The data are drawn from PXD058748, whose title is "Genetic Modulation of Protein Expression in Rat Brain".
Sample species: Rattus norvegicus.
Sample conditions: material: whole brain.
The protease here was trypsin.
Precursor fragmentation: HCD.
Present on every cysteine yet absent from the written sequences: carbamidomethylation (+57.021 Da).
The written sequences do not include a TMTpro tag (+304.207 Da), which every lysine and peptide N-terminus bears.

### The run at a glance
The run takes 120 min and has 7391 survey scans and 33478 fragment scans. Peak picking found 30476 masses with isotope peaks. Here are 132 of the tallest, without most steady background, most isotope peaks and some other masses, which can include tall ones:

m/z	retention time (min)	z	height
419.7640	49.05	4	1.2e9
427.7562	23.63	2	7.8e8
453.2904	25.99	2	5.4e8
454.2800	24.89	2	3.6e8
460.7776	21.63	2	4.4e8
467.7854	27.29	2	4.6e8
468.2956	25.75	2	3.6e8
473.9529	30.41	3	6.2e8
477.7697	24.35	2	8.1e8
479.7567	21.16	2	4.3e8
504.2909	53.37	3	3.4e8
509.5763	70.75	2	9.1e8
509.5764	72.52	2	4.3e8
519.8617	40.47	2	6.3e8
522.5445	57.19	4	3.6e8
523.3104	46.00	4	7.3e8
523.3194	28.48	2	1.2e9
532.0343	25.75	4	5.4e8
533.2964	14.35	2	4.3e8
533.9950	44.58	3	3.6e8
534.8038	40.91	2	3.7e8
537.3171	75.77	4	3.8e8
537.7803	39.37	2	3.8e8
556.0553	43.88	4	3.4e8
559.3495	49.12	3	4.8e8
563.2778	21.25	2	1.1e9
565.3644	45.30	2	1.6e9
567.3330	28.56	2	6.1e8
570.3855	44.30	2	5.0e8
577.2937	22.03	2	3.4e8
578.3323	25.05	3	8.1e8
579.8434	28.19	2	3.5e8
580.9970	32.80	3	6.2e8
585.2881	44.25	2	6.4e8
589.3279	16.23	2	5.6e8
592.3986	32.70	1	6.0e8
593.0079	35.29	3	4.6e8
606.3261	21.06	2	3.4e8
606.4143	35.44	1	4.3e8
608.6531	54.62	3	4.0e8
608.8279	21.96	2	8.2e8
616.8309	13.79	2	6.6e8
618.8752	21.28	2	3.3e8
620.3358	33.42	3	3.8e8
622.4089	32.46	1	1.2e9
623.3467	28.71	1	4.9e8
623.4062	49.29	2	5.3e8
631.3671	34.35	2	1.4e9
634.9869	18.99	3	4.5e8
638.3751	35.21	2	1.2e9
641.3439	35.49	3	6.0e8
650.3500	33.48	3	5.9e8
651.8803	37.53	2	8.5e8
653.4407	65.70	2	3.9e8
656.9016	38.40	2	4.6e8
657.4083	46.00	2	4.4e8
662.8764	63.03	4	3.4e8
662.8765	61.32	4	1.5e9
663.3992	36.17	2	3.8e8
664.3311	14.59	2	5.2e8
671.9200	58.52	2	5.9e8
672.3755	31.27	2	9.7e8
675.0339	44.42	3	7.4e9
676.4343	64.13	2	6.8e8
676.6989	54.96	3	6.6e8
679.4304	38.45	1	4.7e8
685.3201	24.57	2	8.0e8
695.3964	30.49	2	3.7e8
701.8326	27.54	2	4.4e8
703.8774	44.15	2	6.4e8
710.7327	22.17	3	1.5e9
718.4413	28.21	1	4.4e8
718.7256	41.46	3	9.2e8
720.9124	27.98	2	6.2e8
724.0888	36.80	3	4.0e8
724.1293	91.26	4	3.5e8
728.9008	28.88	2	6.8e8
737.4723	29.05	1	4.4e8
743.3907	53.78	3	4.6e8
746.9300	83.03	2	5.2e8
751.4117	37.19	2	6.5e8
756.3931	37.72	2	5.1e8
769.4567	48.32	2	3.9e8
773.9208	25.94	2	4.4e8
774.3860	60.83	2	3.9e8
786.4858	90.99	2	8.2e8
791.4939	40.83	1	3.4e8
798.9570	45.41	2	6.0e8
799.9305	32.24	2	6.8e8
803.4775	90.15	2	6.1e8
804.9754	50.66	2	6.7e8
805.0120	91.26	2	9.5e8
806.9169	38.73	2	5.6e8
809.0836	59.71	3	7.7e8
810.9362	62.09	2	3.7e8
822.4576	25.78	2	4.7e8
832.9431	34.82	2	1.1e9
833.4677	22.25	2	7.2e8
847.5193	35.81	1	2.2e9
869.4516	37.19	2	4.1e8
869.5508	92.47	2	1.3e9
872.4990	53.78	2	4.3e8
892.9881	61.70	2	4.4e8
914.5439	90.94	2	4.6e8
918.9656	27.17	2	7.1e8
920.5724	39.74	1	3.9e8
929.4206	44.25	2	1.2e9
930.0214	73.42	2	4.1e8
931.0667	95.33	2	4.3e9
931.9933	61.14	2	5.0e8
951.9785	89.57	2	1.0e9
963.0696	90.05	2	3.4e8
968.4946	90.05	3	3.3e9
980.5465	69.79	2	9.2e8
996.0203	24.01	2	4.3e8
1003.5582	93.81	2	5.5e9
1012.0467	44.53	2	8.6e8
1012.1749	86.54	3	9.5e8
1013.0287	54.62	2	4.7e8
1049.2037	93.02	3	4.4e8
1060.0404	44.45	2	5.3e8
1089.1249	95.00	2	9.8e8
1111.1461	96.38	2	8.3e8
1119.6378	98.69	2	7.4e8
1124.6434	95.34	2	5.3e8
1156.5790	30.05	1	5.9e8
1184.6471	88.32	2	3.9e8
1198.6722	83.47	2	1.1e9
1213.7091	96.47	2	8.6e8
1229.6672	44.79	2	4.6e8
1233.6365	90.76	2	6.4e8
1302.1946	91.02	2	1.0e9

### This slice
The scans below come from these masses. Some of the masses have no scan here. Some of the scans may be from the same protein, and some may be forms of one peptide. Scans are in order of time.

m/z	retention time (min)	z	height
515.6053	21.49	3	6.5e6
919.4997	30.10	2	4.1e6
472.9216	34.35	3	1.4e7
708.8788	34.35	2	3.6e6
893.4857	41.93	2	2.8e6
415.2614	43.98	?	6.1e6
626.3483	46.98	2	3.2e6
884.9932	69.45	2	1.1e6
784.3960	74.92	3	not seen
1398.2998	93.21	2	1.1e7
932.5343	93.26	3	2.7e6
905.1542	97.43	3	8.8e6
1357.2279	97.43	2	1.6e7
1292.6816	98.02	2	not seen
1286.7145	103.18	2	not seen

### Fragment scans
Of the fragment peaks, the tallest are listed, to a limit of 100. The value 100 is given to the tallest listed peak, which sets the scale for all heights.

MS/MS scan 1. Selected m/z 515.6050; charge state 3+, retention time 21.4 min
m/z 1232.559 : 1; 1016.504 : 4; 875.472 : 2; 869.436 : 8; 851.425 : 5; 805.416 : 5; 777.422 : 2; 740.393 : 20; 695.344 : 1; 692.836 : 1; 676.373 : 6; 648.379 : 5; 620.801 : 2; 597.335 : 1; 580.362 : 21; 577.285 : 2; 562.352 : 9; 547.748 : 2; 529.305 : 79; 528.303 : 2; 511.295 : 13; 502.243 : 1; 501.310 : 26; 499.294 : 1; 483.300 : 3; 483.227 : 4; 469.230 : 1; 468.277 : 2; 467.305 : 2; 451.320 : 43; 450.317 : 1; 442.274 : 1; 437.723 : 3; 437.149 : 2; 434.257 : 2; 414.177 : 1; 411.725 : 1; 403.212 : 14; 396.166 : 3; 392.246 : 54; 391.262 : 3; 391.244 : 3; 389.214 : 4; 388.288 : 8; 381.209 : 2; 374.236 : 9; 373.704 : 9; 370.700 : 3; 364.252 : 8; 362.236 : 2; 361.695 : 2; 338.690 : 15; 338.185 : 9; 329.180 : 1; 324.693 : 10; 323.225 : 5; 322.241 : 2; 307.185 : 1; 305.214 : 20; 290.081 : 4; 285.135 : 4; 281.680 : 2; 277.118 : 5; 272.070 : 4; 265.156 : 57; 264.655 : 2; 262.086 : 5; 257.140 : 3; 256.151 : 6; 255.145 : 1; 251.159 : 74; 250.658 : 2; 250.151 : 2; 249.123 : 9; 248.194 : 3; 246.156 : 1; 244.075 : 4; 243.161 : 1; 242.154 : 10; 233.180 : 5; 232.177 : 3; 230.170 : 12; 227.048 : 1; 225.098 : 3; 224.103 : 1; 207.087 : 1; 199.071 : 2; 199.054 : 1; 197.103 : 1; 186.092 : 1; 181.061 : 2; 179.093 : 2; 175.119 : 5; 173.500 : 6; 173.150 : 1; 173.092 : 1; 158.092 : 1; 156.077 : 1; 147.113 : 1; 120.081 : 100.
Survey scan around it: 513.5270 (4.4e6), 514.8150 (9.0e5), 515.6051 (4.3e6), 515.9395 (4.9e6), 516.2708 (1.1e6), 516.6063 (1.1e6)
Ion assignments:
120.081: F immonium
249.123: int(FE-CO)
256.151: b2-H2O++
257.140: int(HF-CO)
262.086: int(EC-CO)
265.156: b2++
272.070: int(EC-H2O)
277.118: int(FE)
281.680: y2-H2O++
285.135: int(HF)
290.081: int(EC)
305.214: tag ion
338.690: b3++
361.695: y3-H2O++
364.252: a1
370.700: y3++
392.246: b1
396.166: int(HFE-H2O)
403.212: b4++
414.177: int(HFE)
437.149: int(FEC)
451.320: y1
483.227: b5++
501.310: a2
511.295: b2-H2O
529.305: b2
547.748: b6++
562.352: y2-H2O
577.285: y6++
580.362: y2
648.379: a3
676.373: b3
740.393: y3
777.422: a4
805.416: b4
851.425: y4-H2O
869.436: y4
1016.504: y5
Possible sequences:
1. SHFECEK - confident, 99%

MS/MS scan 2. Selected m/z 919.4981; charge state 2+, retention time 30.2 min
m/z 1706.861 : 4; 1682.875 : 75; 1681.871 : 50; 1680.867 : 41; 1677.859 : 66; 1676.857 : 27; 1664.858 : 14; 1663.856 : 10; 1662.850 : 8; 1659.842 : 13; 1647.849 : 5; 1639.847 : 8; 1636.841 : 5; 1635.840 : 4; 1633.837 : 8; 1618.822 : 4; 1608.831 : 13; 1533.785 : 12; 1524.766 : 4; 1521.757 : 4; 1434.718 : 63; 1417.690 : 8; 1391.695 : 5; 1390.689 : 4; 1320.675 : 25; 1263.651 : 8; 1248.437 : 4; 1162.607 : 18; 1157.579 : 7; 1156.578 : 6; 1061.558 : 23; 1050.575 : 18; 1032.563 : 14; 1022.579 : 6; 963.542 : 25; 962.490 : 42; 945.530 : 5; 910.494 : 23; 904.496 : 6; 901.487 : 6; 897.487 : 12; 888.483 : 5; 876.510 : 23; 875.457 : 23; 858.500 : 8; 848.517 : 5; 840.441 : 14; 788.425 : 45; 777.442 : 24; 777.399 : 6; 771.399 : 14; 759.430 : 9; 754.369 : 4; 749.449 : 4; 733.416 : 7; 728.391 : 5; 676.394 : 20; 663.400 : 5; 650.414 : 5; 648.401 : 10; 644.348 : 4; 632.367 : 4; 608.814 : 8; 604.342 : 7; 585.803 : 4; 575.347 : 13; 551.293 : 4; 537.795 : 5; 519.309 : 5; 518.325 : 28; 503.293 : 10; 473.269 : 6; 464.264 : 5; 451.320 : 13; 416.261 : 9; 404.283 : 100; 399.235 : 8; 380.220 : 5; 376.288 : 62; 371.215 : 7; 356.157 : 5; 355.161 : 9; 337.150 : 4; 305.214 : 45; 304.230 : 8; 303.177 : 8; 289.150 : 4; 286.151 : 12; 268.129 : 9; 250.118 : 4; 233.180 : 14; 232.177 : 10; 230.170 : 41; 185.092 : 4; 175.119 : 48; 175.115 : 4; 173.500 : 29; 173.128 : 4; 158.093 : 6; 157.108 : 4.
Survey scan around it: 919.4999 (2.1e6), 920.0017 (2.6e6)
Ion assignments:
157.108: y1-H2O
158.093: y1-NH3
175.119: y1
185.092: int(SP)
286.151: y2-NH3
303.177: y2
305.214: tag ion
376.288: a1
399.235: y3-NH3
404.283: b1
416.261: y3
503.293: y4
518.325: b2
575.347: b3
604.342: y5
648.401: a4
676.394: b4
749.449: a5
759.430: b5-H2O
771.399: y7-NH3
777.442: b5
788.425: y7
848.517: a6
858.500: b6-H2O
875.457: y8
876.510: b6
910.494: precursor-H2O++
945.530: b7-H2O
962.490: y9
963.542: b7
1022.579: a8
1032.563: b8-H2O
1050.575: b8
1061.558: y10
1162.607: y11
1263.651: y12
1320.675: y13
1417.690: y14-NH3
1434.718: y14
Possible sequences:
1. VNGTTVSSPSTSLQR - confident, 99%

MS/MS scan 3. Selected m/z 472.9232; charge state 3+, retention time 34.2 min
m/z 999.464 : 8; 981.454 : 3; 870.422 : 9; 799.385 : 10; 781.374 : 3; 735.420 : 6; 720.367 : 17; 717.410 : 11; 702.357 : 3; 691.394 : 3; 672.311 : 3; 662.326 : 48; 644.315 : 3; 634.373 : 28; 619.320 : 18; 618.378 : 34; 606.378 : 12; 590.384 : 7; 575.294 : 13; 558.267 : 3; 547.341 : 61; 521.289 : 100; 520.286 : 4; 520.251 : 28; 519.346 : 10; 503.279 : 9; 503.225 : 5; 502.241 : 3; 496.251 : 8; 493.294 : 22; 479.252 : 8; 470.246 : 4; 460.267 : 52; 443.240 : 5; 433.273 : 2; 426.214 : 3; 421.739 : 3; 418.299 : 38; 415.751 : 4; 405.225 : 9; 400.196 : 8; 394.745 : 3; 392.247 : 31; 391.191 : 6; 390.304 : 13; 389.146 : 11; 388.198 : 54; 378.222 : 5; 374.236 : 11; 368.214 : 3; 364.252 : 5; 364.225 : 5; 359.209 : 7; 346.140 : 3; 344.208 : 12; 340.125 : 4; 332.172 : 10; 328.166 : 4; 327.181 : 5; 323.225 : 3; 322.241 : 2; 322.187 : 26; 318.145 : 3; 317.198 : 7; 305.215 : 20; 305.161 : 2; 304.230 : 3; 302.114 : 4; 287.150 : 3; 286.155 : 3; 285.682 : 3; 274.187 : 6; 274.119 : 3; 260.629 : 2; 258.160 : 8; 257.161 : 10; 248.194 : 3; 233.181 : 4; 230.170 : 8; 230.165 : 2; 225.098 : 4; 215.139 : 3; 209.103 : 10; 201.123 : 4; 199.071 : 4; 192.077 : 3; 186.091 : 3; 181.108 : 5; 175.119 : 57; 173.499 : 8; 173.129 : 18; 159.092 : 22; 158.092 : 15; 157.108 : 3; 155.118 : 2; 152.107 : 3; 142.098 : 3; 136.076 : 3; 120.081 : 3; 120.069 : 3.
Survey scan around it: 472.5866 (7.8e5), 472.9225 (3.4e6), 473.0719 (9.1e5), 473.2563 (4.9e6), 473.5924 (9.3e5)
Ion assignments:
157.108: y1-H2O
158.092: y1-NH3
159.092: W immonium
175.119: y1
181.108: int(AH-CO)
209.103: int(AH)
225.098: int(HS)
257.161: y2-NH3
258.160: int(WV-CO)
274.119: int(DW-CO)
274.187: y2
286.155: int(WV)
302.114: int(DW)
305.215: tag ion
340.125: int(HSD)
378.222: b4++
389.146: int(SDW)
390.304: a1
391.191: y6-H2O++
400.196: y6++
418.299: b1
421.739: b5++
443.240: y3-NH3
460.267: y3
470.246: b6-H2O++
479.252: b6++
519.346: a2
547.341: b2
558.267: y4-NH3
575.294: y4
590.384: a3
618.378: b3
644.315: y5-H2O
662.326: y5
781.374: y6-H2O
799.385: y6
870.422: y7
981.454: y8-H2O
999.464: y8
Possible sequences:
1. LEAHSDWVR - confident, 99%

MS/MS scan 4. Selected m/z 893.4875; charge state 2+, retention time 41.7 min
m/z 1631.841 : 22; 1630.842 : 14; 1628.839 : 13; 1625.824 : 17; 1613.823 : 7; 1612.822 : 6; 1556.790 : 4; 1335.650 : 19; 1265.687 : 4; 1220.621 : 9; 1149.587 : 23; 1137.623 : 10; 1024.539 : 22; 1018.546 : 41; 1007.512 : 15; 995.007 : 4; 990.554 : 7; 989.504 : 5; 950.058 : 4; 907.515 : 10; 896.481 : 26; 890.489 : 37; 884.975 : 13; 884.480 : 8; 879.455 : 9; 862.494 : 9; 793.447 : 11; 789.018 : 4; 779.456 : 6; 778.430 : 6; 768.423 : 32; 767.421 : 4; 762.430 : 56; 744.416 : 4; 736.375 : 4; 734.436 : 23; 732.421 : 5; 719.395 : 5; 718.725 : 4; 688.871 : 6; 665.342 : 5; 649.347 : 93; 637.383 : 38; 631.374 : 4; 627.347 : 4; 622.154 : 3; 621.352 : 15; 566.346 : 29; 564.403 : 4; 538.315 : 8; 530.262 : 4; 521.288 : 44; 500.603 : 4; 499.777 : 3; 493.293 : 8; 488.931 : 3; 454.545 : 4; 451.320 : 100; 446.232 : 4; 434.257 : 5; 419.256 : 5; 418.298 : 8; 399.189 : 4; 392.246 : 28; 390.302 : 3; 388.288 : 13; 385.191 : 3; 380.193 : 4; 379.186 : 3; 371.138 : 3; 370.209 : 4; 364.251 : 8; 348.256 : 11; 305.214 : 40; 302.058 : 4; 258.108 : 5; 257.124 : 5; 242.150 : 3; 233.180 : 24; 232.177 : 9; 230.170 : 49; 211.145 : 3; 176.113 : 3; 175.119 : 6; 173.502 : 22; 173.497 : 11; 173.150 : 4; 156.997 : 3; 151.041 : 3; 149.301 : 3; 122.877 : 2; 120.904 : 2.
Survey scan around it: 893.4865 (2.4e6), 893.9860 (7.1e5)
Ion assignments:
242.150: int(QI)
257.124: int(QQ)
258.108: int(EQ)
305.214: tag ion
364.251: a1
370.209: int(QIQ)
392.246: b1
451.320: y1
493.293: a2
521.288: b2
566.346: y2
621.352: a3
637.383: y3
649.347: b3
734.436: a4
744.416: b4-H2O
762.430: b4
768.423: y4
862.494: a5
879.455: y5-NH3
884.480: precursor-H2O++
884.975: precursor-NH3++
890.489: b5
896.481: y5
990.554: a6
1007.512: y6-NH3
1018.546: b6
1024.539: y6
1137.623: y7
1149.587: b7
1220.621: b8
1265.687: y8
1335.650: b9
Possible sequences:
1. SEQIQQMADK - confident, 99%

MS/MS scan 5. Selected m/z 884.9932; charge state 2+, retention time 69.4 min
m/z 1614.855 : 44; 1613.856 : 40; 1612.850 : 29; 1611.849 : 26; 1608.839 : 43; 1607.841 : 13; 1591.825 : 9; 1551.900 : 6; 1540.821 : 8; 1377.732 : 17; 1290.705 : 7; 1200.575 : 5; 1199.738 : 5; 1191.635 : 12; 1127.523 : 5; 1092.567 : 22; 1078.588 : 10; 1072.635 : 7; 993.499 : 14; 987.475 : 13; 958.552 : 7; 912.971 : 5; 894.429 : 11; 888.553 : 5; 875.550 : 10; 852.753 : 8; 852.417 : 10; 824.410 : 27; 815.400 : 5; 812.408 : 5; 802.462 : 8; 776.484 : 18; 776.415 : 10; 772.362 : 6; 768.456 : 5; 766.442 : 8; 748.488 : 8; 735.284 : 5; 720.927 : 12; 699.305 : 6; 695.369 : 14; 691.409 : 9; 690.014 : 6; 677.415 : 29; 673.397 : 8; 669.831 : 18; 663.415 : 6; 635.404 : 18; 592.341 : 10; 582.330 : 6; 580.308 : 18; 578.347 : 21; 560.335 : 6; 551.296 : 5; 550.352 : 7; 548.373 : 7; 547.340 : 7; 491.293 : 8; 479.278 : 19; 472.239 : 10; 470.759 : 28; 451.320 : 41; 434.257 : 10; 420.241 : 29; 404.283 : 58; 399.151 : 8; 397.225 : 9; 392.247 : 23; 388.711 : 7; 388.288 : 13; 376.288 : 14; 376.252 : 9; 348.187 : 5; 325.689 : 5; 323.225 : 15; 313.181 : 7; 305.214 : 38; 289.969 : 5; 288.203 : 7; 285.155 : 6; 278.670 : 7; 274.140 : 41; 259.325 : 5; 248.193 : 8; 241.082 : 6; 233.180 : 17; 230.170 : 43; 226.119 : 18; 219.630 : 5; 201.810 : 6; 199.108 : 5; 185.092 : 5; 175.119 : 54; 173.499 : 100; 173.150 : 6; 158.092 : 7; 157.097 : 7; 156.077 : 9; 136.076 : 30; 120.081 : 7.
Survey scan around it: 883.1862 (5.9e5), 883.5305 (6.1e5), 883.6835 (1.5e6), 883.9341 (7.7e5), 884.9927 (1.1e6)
Ion assignments:
136.076: Y immonium
158.092: y1-NH3
175.119: y1
285.155: int(VGQ)
305.214: tag ion
392.247: b1
479.278: b2
550.352: a3
560.335: b3-H2O
578.347: b3
580.308: y4
677.415: b4
748.488: a5
776.484: b5
875.550: b6
894.429: y7
993.499: y8
1092.567: y9
1191.635: y10
1290.705: y11
1377.732: y12
Possible sequences:
1. SSVVVVGQEYLER - confident, 99%

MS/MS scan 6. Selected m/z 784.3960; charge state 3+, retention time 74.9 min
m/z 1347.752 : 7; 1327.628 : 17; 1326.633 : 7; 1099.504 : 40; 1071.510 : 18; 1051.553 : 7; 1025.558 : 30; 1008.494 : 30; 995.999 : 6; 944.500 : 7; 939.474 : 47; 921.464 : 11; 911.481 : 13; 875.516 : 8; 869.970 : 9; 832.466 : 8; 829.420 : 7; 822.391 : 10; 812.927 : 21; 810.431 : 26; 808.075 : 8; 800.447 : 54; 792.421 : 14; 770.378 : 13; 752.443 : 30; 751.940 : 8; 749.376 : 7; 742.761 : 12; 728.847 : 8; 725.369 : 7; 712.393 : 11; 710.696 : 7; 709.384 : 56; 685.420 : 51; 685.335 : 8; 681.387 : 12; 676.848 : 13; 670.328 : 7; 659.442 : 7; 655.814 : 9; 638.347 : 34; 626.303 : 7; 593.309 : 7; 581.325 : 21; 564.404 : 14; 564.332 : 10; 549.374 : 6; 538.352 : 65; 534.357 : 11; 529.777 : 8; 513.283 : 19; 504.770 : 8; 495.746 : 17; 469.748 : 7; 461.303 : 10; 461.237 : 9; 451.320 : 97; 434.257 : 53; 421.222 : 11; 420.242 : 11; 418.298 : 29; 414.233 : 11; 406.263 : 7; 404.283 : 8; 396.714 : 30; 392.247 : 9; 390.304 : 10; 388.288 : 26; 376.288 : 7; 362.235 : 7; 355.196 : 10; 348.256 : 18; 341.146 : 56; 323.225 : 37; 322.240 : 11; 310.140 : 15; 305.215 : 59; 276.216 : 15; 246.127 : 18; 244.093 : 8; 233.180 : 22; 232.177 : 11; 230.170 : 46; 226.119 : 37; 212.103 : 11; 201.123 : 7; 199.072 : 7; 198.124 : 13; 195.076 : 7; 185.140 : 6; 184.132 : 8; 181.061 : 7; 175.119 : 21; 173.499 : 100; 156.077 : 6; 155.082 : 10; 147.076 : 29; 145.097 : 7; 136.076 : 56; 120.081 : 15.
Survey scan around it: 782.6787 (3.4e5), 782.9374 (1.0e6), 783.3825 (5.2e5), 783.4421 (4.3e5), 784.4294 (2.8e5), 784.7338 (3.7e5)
Ion assignments:
120.081: F immonium
305.215: tag ion
341.146: int(PQD)
406.263: a1
434.257: b1
451.320: y1
504.770: y6-NH3++
513.283: y6++
538.352: y2
581.325: b2
638.347: b3
681.387: a4
685.420: y3
709.384: b4
792.421: b5-H2O
800.447: y4
810.431: b5
911.481: y5-NH3
921.464: b6-H2O
939.474: b6
1025.558: y6
1071.510: a7
1099.504: b7
1326.633: b9
Possible sequences:
1. EFGATECINPQDFSK - confident, 99%

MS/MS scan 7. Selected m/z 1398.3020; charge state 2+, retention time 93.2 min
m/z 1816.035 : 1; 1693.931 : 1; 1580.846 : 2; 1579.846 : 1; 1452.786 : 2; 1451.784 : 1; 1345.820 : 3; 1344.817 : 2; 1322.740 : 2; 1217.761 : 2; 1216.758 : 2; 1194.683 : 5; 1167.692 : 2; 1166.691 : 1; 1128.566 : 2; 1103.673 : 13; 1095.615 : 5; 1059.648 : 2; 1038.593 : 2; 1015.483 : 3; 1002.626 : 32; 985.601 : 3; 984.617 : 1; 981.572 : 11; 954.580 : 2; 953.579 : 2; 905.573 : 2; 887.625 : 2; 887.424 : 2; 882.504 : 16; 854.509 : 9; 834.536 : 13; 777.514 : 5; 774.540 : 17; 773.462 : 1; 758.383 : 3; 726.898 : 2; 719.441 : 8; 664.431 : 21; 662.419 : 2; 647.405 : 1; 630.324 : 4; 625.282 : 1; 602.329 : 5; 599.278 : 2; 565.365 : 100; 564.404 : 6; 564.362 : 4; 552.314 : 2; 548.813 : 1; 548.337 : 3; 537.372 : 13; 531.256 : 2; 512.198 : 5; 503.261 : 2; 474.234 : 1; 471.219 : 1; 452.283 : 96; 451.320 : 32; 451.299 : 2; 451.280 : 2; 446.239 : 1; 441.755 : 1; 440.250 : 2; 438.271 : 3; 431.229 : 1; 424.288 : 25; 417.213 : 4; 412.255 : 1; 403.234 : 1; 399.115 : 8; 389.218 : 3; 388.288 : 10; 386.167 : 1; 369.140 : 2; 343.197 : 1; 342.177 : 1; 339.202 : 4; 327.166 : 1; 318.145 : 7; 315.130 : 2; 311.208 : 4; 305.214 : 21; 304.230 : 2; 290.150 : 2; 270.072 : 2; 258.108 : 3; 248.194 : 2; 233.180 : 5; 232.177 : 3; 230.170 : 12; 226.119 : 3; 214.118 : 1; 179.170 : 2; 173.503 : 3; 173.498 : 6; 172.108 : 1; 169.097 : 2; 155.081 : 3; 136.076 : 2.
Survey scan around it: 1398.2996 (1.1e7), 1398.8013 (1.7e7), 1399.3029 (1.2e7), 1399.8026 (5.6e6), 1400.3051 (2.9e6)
Ion assignments:
136.076: Y immonium
155.081: int(PG)
169.097: int(PA)
214.118: int(VN)
226.119: int(PAG)
258.108: int(QE)
305.214: tag ion
315.130: int(QEG)
318.145: int(PGY)
327.166: int(TPAG)
339.202: int(PAGI)
342.177: int(GGVQ)
343.197: int(GAIT)
386.167: int(QEGA)
417.213: int(PGYV)
424.288: a1
431.229: int(LPGY)
438.271: int(PAGIV)
451.320: y1
452.283: b1
474.234: int(PGYVG)
531.256: int(PGYVGG)
537.372: a2
548.337: y2-NH3
552.314: int(PAGIVN)
565.365: b2
647.405: y3-NH3
662.419: b3
664.431: y3
719.441: b4
777.514: y4
834.536: y5
854.509: a5
882.504: b5
905.573: y6
953.579: a6
954.580: a6 M+1
981.572: b6
985.601: y7-NH3
1002.626: y7
1038.593: b7
1095.615: b8
1103.673: y8
1166.691: a9
1167.692: a9 M+1
1194.683: b9
1216.758: y9
1217.761: y9 M+1
1322.740: b10
1344.817: y11
1345.820: y11 M+1
1451.784: b11
1452.786: b11 M+1
1579.846: b13
1580.846: b13 M+1
Possible sequences:
1. FLPGYVGGVQEGAITPAGIVNK - confident, 99%

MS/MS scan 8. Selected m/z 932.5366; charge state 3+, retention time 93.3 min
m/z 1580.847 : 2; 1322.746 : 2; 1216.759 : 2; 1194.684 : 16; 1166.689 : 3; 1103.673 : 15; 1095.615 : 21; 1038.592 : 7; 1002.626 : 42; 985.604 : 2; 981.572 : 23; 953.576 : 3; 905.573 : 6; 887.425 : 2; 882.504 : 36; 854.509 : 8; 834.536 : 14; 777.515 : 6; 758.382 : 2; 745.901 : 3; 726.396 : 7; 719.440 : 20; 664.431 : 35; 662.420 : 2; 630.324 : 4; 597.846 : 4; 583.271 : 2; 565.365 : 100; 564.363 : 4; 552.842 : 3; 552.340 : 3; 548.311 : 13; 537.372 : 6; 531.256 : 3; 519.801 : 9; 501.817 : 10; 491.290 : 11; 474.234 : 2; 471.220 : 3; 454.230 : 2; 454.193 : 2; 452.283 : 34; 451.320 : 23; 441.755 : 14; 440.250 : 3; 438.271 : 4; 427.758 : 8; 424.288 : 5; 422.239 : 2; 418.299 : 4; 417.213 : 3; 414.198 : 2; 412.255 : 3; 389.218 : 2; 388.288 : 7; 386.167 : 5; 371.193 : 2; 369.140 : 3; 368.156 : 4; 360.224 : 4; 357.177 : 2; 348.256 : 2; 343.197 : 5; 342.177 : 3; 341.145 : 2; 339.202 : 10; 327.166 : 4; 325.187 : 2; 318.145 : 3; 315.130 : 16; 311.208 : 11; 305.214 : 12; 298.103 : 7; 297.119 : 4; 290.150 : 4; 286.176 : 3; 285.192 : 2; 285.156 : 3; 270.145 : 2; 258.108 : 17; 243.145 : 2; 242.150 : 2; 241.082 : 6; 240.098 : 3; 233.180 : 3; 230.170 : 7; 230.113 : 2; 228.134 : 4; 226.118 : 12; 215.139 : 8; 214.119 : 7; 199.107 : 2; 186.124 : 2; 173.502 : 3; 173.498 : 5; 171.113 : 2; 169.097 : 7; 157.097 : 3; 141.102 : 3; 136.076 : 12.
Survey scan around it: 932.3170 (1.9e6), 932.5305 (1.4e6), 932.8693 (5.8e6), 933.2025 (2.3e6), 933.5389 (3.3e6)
Same neutral mass as scan 7, in a different charge state and at about the same time. Recurring here: that scan's y1, y3, y4, y5, y6, y7, y8 and y9.
Ion assignments:
136.076: Y immonium
141.102: int(PA-CO)
157.097: int(VG)
169.097: int(PA)
171.113: int(GI)
186.124: int(VN-CO)
199.107: int(TP)
214.119: int(VN)
215.139: int(IT)
226.118: int(PAG)
228.134: int(VQ)
230.113: int(QE-CO)
240.098: int(QE-H2O)
242.150: int(GAI)
258.108: int(QE)
270.145: int(TPA)
285.156: int(GVQ)
286.176: int(AIT)
297.119: int(QEG-H2O)
305.214: tag ion
315.130: int(QEG)
318.145: int(PGY)
327.166: int(TPAG)
339.202: int(PAGI)
342.177: int(GGVQ)
343.197: int(GAIT)
357.177: int(VQE)
371.193: int(EGAI)
386.167: int(QEGA)
414.198: int(GVQE)
417.213: int(PGYV)
424.288: a1
438.271: int(PAGIV)
451.320: y1
452.283: b1
474.234: int(PGYVG)
501.817: y7++
531.256: int(PGYVGG)
537.372: a2
552.340: y8++
552.842: y8++ M+1
565.365: b2
662.420: b3
664.431: y3
719.440: b4
777.515: y4
834.536: y5
854.509: a5
882.504: b5
905.573: y6
953.576: a6
981.572: b6
985.604: y7-NH3
1002.626: y7
1038.592: b7
1095.615: b8
1103.673: y8
1166.689: a9
1194.684: b9
1216.759: y9
1322.746: b10
Possible sequences:
1. FLPGYVGGVQEGAITPAGIVNK - confident, 99%

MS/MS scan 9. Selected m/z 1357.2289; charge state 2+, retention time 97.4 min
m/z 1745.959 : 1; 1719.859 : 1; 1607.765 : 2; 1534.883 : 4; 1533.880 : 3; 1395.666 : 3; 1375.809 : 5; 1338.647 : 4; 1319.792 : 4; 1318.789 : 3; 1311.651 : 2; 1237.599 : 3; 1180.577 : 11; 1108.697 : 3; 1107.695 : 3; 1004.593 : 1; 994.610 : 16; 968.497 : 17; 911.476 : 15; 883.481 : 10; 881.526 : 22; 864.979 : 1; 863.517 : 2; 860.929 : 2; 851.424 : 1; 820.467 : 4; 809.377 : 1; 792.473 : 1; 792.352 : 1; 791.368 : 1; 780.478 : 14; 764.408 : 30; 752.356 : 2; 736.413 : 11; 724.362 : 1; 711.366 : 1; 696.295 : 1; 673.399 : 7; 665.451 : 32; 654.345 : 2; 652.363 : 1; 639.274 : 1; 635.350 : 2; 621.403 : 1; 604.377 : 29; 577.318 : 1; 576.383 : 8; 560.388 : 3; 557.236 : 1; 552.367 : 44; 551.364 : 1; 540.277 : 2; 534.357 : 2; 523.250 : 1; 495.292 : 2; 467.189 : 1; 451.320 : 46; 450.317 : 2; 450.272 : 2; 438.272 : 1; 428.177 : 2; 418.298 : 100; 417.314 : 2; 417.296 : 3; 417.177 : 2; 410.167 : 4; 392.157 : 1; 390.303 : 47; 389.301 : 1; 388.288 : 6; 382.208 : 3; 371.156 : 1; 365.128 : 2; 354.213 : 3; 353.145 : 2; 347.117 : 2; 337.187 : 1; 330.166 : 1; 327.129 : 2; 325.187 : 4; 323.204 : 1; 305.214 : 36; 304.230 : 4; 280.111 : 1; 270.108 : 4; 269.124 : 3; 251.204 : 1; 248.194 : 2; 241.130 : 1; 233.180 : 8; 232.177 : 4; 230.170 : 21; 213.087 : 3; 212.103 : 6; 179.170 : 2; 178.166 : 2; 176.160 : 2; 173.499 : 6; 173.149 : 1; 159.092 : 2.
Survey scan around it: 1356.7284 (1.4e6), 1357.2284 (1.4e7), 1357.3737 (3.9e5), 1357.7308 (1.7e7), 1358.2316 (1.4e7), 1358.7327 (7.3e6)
Ion assignments:
159.092: W immonium
212.103: int(PN)
213.087: int(PD)
269.124: int(GPN)
270.108: int(GPD)
305.214: tag ion
325.187: int(PNI)
327.129: int(GPDG)
330.166: int(LTD)
347.117: int(WC)
365.128: int(CFG)
371.156: int(PDGT)
382.208: int(GPNI)
390.303: a1
417.177: int(FGPD)
418.298: b1
428.177: int(PDGTG)
438.272: int(PNIL)
451.320: y1
534.357: y2-H2O
552.367: y2
576.383: a2
604.377: b2
654.345: int(PNILTD)
665.451: y3
736.413: a3
764.408: b3
780.478: y4
863.517: y5-H2O
881.526: y5
883.481: a4
911.476: b4
968.497: b5
994.610: y6
1107.695: y7
1108.697: y7 M+1
1180.577: b7
1237.599: b8
1318.789: y9
1319.792: y9 M+1
1338.647: b9
1375.809: y10
1395.666: b10
1533.880: y12
1534.883: y12 M+1
1719.859: b13
1745.959: y14
Possible sequences:
1. IWCFGPDGTGPNILTDITK - confident, 99%

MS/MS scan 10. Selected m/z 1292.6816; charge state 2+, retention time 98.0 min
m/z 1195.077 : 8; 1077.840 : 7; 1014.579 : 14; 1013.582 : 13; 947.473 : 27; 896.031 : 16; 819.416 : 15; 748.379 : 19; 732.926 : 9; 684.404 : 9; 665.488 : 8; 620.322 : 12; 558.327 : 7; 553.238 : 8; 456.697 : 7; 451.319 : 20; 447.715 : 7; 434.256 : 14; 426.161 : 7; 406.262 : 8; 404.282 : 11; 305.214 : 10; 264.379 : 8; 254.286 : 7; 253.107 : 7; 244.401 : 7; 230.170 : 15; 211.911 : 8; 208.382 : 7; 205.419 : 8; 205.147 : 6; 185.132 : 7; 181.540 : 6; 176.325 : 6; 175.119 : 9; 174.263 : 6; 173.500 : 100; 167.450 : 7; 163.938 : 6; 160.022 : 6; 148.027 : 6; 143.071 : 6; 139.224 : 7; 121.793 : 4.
Ion assignments:
175.119: y1
305.214: tag ion
406.262: a1
434.256: b1
620.322: b3
748.379: b4
819.416: b5
947.473: b6
1013.582: y9
1014.579: y9 M+1
Possible sequences:
1. EGEQAQPLGDLEPEAMLAILR - fairly confident, 90%

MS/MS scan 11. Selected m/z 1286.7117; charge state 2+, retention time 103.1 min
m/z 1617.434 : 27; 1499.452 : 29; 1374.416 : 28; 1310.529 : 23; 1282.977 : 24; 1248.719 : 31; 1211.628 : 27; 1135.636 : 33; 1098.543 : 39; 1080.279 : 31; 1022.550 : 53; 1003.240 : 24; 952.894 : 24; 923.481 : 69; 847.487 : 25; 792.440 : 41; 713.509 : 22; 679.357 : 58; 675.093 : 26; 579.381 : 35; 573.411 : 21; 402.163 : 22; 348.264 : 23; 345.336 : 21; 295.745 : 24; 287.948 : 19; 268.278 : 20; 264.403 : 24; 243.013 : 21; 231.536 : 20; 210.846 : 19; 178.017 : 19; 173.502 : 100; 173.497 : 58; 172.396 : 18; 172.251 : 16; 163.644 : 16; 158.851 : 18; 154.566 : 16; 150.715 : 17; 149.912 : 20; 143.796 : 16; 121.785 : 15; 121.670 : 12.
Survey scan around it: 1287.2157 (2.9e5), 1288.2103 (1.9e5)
Ion assignments:
579.381: y2
679.357: b4
792.440: b5
923.481: b6
1022.550: b7
1098.543: y7
1135.636: b8
1211.628: y8
1248.719: b9
Possible sequences:
1. TASDLMVLLLLGDESMQK - confident, 99%

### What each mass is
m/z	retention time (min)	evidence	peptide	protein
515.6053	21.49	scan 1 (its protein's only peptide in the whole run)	SHFECEK	Tjp2 (rests on one peptide)
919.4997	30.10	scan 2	VNGTTVSSPSTSLQR	Dmd
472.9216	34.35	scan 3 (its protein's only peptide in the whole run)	LEAHSDWVR	Sec13 (rests on one peptide)
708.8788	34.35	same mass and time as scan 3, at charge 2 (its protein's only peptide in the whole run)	LEAHSDWVR	Sec13 (rests on one peptide)
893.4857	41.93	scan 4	SEQIQQMADK	Cit
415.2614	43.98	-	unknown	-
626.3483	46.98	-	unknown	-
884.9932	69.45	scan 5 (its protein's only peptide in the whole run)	SSVVVVGQEYLER	Acsf3 (rests on one peptide)
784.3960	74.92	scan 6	EFGATECINPQDFSK	Adh5
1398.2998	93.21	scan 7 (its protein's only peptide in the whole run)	FLPGYVGGVQEGAITPAGIVNK	Dhcr7 (rests on one peptide)
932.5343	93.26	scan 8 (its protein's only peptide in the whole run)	FLPGYVGGVQEGAITPAGIVNK	Dhcr7 (rests on one peptide)
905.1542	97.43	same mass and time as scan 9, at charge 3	IWCFGPDGTGPNILTDITK	Eef2
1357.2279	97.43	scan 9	IWCFGPDGTGPNILTDITK	Eef2
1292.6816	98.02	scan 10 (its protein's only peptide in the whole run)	EGEQAQPLGDLEPEAMLAILR	Brat1 (rests on one peptide)
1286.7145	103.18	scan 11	TASDLMVLLLLGDESMQK	Rap1gds1